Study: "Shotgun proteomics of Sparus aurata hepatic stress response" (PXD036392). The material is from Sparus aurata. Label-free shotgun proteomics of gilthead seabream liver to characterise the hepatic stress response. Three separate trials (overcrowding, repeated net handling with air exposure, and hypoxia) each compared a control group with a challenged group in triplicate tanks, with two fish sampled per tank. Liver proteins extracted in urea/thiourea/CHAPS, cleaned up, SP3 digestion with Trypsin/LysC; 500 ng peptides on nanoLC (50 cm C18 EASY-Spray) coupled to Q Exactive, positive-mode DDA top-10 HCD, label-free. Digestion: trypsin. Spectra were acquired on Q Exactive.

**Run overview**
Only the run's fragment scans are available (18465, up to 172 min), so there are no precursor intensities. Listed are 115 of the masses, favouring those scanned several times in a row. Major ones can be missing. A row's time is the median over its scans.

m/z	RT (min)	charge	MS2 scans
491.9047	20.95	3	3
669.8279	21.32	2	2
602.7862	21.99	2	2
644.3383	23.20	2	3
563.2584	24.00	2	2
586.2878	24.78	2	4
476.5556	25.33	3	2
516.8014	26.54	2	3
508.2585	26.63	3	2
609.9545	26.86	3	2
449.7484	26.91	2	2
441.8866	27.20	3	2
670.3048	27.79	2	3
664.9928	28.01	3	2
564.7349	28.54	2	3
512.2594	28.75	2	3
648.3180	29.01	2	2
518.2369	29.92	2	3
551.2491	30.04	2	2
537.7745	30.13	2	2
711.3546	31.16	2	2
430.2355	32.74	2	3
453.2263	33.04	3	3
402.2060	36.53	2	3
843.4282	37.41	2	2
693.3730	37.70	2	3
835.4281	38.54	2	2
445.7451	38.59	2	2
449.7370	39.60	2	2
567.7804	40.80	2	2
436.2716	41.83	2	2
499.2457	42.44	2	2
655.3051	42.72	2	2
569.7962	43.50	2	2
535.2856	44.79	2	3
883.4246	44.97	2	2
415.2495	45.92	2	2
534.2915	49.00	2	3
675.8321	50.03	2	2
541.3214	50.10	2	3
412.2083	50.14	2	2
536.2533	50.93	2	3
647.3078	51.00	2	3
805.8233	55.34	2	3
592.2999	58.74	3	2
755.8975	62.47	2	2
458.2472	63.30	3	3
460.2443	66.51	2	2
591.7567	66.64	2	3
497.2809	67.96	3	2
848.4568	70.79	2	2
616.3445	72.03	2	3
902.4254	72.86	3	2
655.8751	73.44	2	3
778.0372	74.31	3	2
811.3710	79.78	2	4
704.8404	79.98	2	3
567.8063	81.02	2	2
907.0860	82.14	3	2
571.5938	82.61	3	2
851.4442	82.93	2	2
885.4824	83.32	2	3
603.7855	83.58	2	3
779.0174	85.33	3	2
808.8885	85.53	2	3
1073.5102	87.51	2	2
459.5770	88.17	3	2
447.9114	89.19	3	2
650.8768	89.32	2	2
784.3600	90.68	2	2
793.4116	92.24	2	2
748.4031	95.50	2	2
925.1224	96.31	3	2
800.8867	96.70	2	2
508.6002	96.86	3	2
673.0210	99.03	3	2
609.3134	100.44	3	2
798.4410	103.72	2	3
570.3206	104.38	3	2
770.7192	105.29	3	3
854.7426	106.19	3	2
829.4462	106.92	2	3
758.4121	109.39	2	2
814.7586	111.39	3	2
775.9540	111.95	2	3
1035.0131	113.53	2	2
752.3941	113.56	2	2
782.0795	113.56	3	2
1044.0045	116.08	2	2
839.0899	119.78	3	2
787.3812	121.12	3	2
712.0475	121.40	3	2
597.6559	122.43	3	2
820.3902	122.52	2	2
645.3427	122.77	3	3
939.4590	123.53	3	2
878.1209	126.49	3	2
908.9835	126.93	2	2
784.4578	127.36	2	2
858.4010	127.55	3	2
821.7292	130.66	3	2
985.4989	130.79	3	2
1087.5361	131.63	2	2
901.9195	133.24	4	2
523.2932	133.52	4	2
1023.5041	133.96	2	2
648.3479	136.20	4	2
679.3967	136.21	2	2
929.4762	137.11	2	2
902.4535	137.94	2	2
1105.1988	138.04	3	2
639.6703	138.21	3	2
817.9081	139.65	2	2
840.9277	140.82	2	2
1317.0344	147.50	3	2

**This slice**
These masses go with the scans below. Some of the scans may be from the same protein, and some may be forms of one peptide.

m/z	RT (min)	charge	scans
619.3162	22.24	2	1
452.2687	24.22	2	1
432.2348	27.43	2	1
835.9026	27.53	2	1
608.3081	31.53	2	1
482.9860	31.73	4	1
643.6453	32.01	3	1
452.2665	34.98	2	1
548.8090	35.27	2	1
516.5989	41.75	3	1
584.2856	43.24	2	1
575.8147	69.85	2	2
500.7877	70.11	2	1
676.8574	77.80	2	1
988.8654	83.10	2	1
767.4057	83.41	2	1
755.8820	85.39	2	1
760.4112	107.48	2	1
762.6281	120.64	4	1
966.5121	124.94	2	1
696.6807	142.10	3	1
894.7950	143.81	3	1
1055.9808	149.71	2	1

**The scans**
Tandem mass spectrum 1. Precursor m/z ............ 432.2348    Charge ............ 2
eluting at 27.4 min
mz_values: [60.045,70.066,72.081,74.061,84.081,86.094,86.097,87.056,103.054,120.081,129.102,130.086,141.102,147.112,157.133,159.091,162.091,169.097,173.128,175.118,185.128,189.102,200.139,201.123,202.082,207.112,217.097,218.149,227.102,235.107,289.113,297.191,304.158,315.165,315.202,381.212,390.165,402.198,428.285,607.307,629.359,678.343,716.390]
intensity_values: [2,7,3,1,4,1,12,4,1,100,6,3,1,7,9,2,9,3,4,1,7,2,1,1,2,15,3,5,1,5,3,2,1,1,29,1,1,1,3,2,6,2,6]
Shortlist:
* FSSNLPAK: 99%
Ions assigned:
- y1, 147.112
- y2, 218.149
- y3, 315.202
- y4, 428.285
- y6, 629.359
- y7, 716.390
- b2, 235.107
- y1-H2O, 129.102
- y1-NH3, 130.086
- y2-H2O, 200.139
- y2-NH3, 201.123
- y3-H2O, 297.191
- b2-H2O, 217.097
- a2, 207.112
- int(PA-CO), 141.102
- int(PA), 169.097
- int(SN), 202.082
- int(SSN), 289.113
- int(SNL), 315.165
- int(SSNL), 402.198
- imm. S, 60.045
- imm. P, 70.066
- imm. K-NH3, 84.081
- imm. L/I, 86.097
- imm. N, 87.056
- imm. F, 120.081

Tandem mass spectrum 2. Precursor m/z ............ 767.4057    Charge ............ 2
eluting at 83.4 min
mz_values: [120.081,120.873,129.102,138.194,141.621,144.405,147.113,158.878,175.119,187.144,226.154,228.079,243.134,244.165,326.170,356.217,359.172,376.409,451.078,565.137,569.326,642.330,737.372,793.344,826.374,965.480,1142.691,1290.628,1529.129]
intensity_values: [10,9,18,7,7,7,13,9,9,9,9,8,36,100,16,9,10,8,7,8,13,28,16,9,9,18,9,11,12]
Shortlist:
* NPFQHIVEPLDPK: 90%
Ions assigned:
- y1, 147.113
- y2, 244.165
- y5, 569.326
- b3, 359.172
- b6, 737.372
- b8, 965.480
- b11, 1290.628
- y1-H2O, 129.102
- y2-H2O, 226.154
- int(VEP), 326.170
- imm. F, 120.081

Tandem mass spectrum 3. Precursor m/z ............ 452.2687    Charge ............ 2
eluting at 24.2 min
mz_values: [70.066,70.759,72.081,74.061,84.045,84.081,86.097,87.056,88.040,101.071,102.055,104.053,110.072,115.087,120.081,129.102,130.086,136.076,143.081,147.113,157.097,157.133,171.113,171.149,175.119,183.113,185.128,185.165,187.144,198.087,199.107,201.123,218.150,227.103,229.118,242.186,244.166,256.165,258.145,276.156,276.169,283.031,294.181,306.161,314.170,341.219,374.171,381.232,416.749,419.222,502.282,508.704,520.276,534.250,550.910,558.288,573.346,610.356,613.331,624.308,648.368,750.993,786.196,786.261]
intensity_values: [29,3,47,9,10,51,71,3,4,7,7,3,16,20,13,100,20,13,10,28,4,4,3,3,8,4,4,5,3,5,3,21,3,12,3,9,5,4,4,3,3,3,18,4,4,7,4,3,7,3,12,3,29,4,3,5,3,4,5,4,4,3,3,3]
Shortlist:
* AALKPEFK: 98%
Ions assigned:
- y1, 147.113
- y2, 294.181
- y4, 520.276
- y5, 648.368
- y6++, 381.232
- y7++, 416.749
- b2, 143.081
- b3, 256.165
- b6, 610.356
- y1-H2O, 129.102
- y1-NH3, 130.086
- y2-H2O, 276.169
- a2, 115.087
- int(PEF), 374.171
- imm. P, 70.066
- imm. E-H2O, 84.045
- imm. K-NH3, 84.081
- imm. L/I, 86.097
- imm. E, 102.055
- imm. F, 120.081

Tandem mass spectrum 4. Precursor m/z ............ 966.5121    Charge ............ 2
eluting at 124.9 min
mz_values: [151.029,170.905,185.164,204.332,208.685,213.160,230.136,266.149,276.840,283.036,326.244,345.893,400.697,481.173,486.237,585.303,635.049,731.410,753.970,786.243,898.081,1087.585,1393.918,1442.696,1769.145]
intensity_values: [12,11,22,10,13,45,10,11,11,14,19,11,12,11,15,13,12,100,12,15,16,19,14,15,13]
Shortlist:
* VLIFQEDNEIPASVMVK: 90%
Ions assigned:
- y7, 731.410
- y10, 1087.585
- b2, 213.160
- b3, 326.244
- y13-NH3, 1442.696
- a2, 185.164
- int(PASVM), 486.237
- int(PASVMV), 585.303

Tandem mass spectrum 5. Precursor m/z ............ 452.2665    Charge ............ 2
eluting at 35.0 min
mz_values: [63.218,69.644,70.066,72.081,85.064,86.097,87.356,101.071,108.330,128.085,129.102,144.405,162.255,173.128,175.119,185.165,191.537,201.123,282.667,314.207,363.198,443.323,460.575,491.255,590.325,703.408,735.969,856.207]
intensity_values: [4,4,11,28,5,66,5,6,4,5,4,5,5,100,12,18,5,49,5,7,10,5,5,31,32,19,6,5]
Shortlist:
* SLLVQTSR: 99%
Ions assigned:
- y1, 175.119
- y3, 363.198
- y4, 491.255
- y5, 590.325
- y6, 703.408
- b2, 201.123
- b3, 314.207
- a2, 173.128
- imm. V, 72.081
- imm. L/I, 86.097
- imm. Q, 101.071

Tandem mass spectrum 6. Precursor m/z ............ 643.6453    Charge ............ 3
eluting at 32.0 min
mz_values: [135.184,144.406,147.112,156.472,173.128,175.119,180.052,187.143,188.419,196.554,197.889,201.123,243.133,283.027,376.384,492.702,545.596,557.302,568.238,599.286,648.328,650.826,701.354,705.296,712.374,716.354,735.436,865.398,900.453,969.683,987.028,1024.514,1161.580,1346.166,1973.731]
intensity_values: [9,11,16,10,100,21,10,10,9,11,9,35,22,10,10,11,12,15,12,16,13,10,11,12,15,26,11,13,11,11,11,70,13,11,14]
Shortlist:
* SLLDSDHHPSQIAESHR: 90%
Ions assigned:
- y1, 175.119
- y5, 599.286
- y6, 712.374
- y9, 1024.514
- y10, 1161.580
- b2, 201.123
- b13++, 701.354
- a2, 173.128

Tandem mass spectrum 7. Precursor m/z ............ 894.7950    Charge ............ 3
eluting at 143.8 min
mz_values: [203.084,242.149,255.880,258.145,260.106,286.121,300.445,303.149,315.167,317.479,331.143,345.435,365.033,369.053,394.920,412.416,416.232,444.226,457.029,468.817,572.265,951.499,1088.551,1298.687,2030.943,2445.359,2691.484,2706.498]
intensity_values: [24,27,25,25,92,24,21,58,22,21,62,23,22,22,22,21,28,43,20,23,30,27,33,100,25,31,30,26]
Shortlist:
* AMGAIVGSAVADAAAQPLHWVYDLQK: 90%
Ions assigned:
- y7, 951.499
- y8, 1088.551
- y10, 1298.687
- b2, 203.084
- b3, 260.106
- b4, 331.143
- b5, 444.226
- y2-NH3, 258.145
- a4, 303.149
- a5, 416.232
- int(LQ), 242.149
- int(VGSA), 315.167

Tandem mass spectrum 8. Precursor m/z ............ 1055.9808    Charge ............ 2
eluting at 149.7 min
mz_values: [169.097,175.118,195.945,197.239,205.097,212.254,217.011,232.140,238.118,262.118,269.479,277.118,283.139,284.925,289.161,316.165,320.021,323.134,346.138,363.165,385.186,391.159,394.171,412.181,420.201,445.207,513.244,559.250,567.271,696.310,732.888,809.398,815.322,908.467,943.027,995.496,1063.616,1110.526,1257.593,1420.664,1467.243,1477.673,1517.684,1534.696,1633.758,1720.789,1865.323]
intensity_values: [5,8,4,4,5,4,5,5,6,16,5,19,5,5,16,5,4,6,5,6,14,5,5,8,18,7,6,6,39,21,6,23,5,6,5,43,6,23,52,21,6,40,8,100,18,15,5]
Shortlist:
* GGFESVGGYFDSVLEFMGGR: 99%
Ions assigned:
- y1, 175.118
- y2, 232.140
- y3, 289.161
- y4, 420.201
- y5, 567.271
- y6, 696.310
- y7, 809.398
- y8, 908.467
- y9, 995.496
- y10, 1110.526
- y11, 1257.593
- y12, 1420.664
- y13, 1477.673
- y14, 1534.696
- y15, 1633.758
- y16, 1720.789
- b3, 262.118
- b4, 391.159
- y14-NH3, 1517.684
- b6-H2O, 559.250
- a4, 363.165
- int(GF), 205.097
- int(FE), 277.118

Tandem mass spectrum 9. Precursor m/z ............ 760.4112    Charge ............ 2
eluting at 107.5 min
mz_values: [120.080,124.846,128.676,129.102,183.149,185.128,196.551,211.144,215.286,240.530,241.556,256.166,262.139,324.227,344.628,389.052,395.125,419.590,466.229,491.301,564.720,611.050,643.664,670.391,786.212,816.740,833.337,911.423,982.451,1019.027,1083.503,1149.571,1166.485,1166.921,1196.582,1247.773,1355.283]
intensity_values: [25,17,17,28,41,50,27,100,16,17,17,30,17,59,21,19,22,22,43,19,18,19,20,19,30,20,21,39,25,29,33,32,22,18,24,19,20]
Shortlist:
* LPLITAGGPAYGFDK: 99%
Ions assigned:
- y2, 262.139
- y4, 466.229
- y9, 911.423
- y10, 982.451
- y11, 1083.503
- y12, 1196.582
- b2, 211.144
- b3, 324.227
- y1-H2O, 129.102
- a2, 183.149
- imm. F, 120.080

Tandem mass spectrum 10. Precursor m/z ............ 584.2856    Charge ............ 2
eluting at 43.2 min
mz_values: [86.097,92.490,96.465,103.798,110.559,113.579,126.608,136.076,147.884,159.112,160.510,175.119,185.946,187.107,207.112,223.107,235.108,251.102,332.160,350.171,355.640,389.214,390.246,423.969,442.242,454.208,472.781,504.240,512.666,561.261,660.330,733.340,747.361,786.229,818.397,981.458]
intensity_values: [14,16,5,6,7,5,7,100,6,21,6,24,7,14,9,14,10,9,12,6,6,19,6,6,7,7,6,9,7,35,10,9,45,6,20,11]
Shortlist:
* VSYASVGDVDR: 99%
Ions assigned:
- y1, 175.119
- y3, 389.214
- y4, 504.240
- y5, 561.261
- y6, 660.330
- y7, 747.361
- y8, 818.397
- y9, 981.458
- b2, 187.107
- b3, 350.171
- b3-H2O, 332.160
- a2, 159.112
- int(YA-CO), 207.112
- int(SY-CO), 223.107
- int(YA), 235.108
- int(SY), 251.102
- imm. Y, 136.076

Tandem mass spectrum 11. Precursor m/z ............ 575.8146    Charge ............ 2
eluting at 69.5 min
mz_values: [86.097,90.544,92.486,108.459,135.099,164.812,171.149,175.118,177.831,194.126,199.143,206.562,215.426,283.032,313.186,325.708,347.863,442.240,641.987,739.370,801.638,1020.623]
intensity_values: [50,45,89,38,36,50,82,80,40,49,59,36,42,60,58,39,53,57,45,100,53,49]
Shortlist:
* VVNVSSFVGSR: 90%
Ions assigned:
- y1, 175.118
- y7, 739.370
- b2, 199.143
- b3, 313.186
- a2, 171.149

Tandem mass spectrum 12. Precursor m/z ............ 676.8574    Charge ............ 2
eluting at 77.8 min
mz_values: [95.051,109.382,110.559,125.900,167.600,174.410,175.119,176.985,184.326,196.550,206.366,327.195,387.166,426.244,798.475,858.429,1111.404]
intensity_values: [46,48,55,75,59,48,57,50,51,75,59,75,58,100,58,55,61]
Shortlist:
* [-17.0265]-QFQVVDARPPGR: 90%
Ions assigned:
- y1, 175.119
- y4, 426.244
- y6++, 327.195
- b3, 387.166

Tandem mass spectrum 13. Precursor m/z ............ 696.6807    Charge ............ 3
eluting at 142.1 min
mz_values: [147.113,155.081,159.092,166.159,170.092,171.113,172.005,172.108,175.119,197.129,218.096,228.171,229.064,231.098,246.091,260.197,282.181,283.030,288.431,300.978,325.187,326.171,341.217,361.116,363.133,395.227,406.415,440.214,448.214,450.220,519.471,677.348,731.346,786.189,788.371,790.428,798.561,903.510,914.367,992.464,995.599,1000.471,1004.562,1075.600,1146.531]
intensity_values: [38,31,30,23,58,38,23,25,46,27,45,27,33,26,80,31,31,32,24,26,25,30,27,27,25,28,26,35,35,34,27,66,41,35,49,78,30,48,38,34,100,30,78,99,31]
Shortlist:
* NMDPLNDNVATLLNLSTDK: 99%
Ions assigned:
- y1, 147.113
- y4, 450.220
- y6, 677.348
- y7, 790.428
- y8, 903.510
- y9, 1004.562
- y10, 1075.600
- b2, 246.091
- b3, 361.116
- b8, 914.367
- b2-NH3, 229.064
- a2, 218.096
- int(PLN), 325.187
- int(DPL), 326.171
- int(LLN), 341.217
- int(DPLN), 440.214

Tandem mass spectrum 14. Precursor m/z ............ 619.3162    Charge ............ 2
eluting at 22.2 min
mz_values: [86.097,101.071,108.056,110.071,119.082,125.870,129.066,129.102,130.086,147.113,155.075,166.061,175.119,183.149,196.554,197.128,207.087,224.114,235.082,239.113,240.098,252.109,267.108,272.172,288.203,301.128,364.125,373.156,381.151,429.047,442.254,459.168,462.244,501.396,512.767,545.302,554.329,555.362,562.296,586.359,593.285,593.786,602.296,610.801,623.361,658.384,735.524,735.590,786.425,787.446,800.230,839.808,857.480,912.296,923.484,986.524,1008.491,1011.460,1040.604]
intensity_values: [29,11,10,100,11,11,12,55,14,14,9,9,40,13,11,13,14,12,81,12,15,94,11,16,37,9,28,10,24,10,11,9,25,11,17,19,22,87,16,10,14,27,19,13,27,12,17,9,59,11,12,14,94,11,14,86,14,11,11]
Shortlist:
* NHEAQIQEIR: 99%
Ions assigned:
- y1, 175.119
- y2, 288.203
- y4, 545.302
- y5, 658.384
- y7, 857.480
- y8, 986.524
- y9++, 562.296
- b2, 252.109
- b3, 381.151
- b2-NH3, 235.082
- b3-NH3, 364.125
- a2, 224.114
- p-NH3++, 610.801
- int(HE-CO), 239.113
- int(HE), 267.108
- imm. L/I, 86.097
- imm. Q, 101.071
- imm. H, 110.071

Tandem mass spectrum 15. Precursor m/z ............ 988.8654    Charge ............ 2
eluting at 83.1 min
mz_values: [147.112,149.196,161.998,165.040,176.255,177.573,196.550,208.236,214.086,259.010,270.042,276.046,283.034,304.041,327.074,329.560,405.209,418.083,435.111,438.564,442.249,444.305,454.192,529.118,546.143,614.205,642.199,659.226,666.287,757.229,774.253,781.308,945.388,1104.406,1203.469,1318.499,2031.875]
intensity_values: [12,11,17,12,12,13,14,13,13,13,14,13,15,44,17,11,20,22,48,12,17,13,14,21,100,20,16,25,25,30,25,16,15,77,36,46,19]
Shortlist:
* C[+39.9949]C[+57.0215]NQLDVC[+57.0215]YDTC[+57.0215]GSNK: 90%
Ions assigned:
- y1, 147.112
- y4, 405.209
- y6, 666.287
- y7, 781.308
- y9, 1104.406
- y10, 1203.469
- y11, 1318.499
- b2, 304.041
- b3, 418.083
- b4, 546.143
- b5, 659.226
- b6, 774.253
- b4-NH3, 529.118
- b5-NH3, 642.199
- b6-NH3, 757.229
- a2, 276.046

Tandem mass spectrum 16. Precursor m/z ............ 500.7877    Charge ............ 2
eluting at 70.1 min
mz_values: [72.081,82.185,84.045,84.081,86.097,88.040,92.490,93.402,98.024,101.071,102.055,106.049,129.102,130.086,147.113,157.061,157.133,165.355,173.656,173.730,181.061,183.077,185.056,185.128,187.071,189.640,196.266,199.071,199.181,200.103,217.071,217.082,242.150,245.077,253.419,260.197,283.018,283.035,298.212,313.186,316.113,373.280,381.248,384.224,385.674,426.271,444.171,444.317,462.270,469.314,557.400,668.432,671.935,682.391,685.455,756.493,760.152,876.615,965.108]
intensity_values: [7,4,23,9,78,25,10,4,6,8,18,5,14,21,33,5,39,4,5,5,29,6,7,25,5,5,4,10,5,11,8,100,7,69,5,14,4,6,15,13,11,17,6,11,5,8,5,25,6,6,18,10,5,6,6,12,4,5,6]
Shortlist:
* DEAQLALIK: 99%
Ions assigned:
- y1, 147.113
- y2, 260.197
- y3, 373.280
- y4, 444.317
- y5, 557.400
- y6, 685.455
- y7, 756.493
- b2, 245.077
- b3, 316.113
- b4, 444.171
- y1-H2O, 129.102
- y1-NH3, 130.086
- y6-NH3, 668.432
- a1, 88.040
- a2, 217.082
- int(LA-CO), 157.133
- int(LA), 185.128
- int(AQ), 200.103
- int(QL), 242.150
- int(LAL), 298.212
- int(AQL), 313.186
- int(AQLA), 384.224
- int(QLAL), 426.271
- imm. E-H2O, 84.045
- imm. K-NH3, 84.081
- imm. L/I, 86.097
- imm. Q, 101.071
- imm. E, 102.055

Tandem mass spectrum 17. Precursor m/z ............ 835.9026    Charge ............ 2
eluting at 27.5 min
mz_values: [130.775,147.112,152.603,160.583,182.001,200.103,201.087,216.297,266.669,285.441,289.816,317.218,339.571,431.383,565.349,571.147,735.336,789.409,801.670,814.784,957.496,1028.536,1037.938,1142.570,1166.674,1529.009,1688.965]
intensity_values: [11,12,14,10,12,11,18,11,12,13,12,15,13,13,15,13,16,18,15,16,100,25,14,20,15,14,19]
Shortlist:
* AEAQENAPAGGQLTADK: 90%
Ions assigned:
- y1, 147.112
- y8, 789.409
- y10, 957.496
- y11, 1028.536
- y12, 1142.570
- b2, 201.087
- int(AQ), 200.103

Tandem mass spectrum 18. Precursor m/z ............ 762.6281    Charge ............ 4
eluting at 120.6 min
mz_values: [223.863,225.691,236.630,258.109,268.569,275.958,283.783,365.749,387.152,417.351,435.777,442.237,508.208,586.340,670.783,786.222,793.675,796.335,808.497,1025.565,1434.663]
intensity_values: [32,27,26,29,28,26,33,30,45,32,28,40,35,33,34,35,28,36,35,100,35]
Shortlist: no peptide assigned

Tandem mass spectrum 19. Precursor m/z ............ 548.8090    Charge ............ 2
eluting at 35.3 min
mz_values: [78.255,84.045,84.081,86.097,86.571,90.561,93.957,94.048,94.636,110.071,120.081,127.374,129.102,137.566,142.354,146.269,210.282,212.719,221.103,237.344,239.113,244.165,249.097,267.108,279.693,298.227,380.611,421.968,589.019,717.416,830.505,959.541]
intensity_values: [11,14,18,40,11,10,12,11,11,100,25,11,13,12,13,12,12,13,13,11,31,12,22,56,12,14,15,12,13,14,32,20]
Shortlist:
* HELITQLSR: 90%
Ions assigned:
- y6, 717.416
- y7, 830.505
- y8, 959.541
- b2, 267.108
- b2-H2O, 249.097
- a2, 239.113
- imm. E-H2O, 84.045
- imm. L/I, 86.097
- imm. H, 110.071

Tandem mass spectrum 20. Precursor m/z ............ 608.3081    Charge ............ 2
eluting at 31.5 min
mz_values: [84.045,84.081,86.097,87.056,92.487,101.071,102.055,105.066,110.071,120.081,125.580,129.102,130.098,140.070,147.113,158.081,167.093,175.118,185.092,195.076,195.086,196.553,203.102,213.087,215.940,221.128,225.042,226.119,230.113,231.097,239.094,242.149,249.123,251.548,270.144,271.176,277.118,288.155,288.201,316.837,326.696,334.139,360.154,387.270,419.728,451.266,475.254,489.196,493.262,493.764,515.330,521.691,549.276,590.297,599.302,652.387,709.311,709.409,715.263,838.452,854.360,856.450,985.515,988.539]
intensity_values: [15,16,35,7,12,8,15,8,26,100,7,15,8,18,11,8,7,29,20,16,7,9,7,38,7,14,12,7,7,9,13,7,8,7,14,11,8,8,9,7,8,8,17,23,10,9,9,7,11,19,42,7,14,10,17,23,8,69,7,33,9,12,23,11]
Shortlist:
* ETFEGHQVLR: 99%
Ions assigned:
- y1, 175.118
- y2, 288.201
- y3, 387.270
- y4, 515.330
- y5, 652.387
- y5++, 326.696
- y6, 709.409
- y7, 838.452
- y7++, 419.728
- y8, 985.515
- y8++, 493.262
- b2, 231.097
- y2-NH3, 271.176
- b2-H2O, 213.087
- b3-H2O, 360.154
- b4-H2O, 489.196
- a1, 102.055
- a2, 203.102
- p-H2O++, 599.302
- int(GH-CO), 167.093
- int(GH), 195.086
- int(TF-CO), 221.128
- int(TF), 249.123
- int(FE), 277.118
- int(FEG), 334.139
- imm. E-H2O, 84.045
- imm. L/I, 86.097
- imm. Q, 101.071
- imm. H, 110.071
- imm. F, 120.081

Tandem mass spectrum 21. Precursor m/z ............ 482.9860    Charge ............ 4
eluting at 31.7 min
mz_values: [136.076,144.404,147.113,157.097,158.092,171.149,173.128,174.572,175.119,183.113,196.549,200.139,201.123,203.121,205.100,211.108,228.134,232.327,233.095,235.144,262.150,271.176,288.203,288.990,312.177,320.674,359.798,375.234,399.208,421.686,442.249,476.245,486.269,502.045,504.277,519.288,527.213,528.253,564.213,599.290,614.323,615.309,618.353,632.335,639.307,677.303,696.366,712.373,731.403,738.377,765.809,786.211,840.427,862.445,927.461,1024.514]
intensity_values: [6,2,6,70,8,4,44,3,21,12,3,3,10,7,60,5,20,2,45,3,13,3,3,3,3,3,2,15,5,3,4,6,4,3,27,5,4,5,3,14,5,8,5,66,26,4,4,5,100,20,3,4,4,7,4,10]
The same neutral mass as scan 6, in a different charge state and at about the same time. Shared peaks include scan 6's b2, y1, y5, y6 and y9.
Shortlist:
* SLLDSDHHPSQIAESHR: 99%
Ions assigned:
- y1, 175.119
- y2, 312.177
- y3, 399.208
- y4, 528.253
- y5, 599.290
- y6, 712.373
- y7, 840.427
- y8, 927.461
- y9, 1024.514
- b2, 201.123
- y1-NH3, 158.092
- b2-H2O, 183.113
- a2, 173.128

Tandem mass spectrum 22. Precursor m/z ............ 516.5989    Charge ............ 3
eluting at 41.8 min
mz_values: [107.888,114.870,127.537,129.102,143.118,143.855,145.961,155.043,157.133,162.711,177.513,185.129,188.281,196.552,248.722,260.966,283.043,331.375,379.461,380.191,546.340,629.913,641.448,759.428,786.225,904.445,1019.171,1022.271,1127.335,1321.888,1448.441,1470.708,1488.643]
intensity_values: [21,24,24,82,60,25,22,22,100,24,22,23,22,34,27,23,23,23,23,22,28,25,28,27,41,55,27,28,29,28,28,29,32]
Shortlist:
* ALMAEKPETEAMVK: 60%
* anything else: 40%
Ions assigned:
- y8, 904.445
- b2, 185.129
- y1-H2O, 129.102
- a2, 157.133

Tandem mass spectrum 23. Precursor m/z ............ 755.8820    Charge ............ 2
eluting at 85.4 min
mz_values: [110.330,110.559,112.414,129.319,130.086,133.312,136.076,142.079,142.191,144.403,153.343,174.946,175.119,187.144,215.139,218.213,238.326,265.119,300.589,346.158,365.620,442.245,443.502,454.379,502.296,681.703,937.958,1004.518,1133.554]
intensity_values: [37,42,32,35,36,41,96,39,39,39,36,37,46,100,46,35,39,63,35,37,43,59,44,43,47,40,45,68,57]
Shortlist:
* TLYETQC[+57.0215]LVLDR: 90%
Ions assigned:
- y1, 175.119
- y4, 502.296
- y8, 1004.518
- y9, 1133.554
- b2, 215.139
- a2, 187.144
- imm. Y, 136.076

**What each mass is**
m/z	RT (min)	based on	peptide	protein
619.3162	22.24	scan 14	NHEAQIQEIR	a variant or close relative of MYH9
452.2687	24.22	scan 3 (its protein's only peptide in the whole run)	AALKPEFK	atp5f1e (rests on one peptide)
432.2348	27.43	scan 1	FSSNLPAK	RPL35A
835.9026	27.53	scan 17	AEAQENAPAGGQLTADK	HDGF
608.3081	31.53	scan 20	ETFEGHQVLR	a variant or close relative of CPA1
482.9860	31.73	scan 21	SLLDSDHHPSQIAESHR	HAL
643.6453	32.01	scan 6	SLLDSDHHPSQIAESHR	HAL
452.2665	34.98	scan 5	SLLVQTSR	RPL3
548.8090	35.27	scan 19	HELITQLSR	H6PD
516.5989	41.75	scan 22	ALMAEKPETEAMVK (uncertain)	SPTBN1, if the peptide is right
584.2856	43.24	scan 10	VSYASVGDVDR	ALDH1L2
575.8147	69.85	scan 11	VVNVSSFVGSR	carbonyl reductase (NADPH) (K7P680)
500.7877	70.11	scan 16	DEAQLALIK	CPA1
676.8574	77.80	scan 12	[-17.0265]-QFQVVDARPPGR	Sulfurtransferase (A0A671WCE7)
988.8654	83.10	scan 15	C[+39.9949]C[+57.0215]NQLDVC[+57.0215]YDTC[+57.0215]GSNK	PLA2G12B
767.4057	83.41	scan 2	NPFQHIVEPLDPK	ACO1
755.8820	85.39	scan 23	TLYETQC[+57.0215]LVLDR	uox
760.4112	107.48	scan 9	LPLITAGGPAYGFDK	Guanylate cyclase (A0A671XQT5)
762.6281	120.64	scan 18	unknown	-
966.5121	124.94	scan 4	VLIFQEDNEIPASVMVK	CAVIN2
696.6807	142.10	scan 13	NMDPLNDNVATLLNLSTDK	MYH9
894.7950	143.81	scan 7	AMGAIVGSAVADAAAQPLHWVYDLQK	selenoj
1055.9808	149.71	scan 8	GGFESVGGYFDSVLEFMGGR	PLA2G12B

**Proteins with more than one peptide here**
- Scans 8 and 15: 2 peptides of Group XIIB secretory phospholipase A2-like protein (PLA2G12B, A0A023I9C8). These scans cover residues 59-78 and 129-144 of its 212 residues.
- Scans 13 and 14: 2 peptides of Myosin-9 (MYH9, A0A671YF98) or of its close relatives.
- Scans 16 and 20: 2 peptides of Carboxypeptidase A1 (CPA1, A0A671V097) or of its close relatives.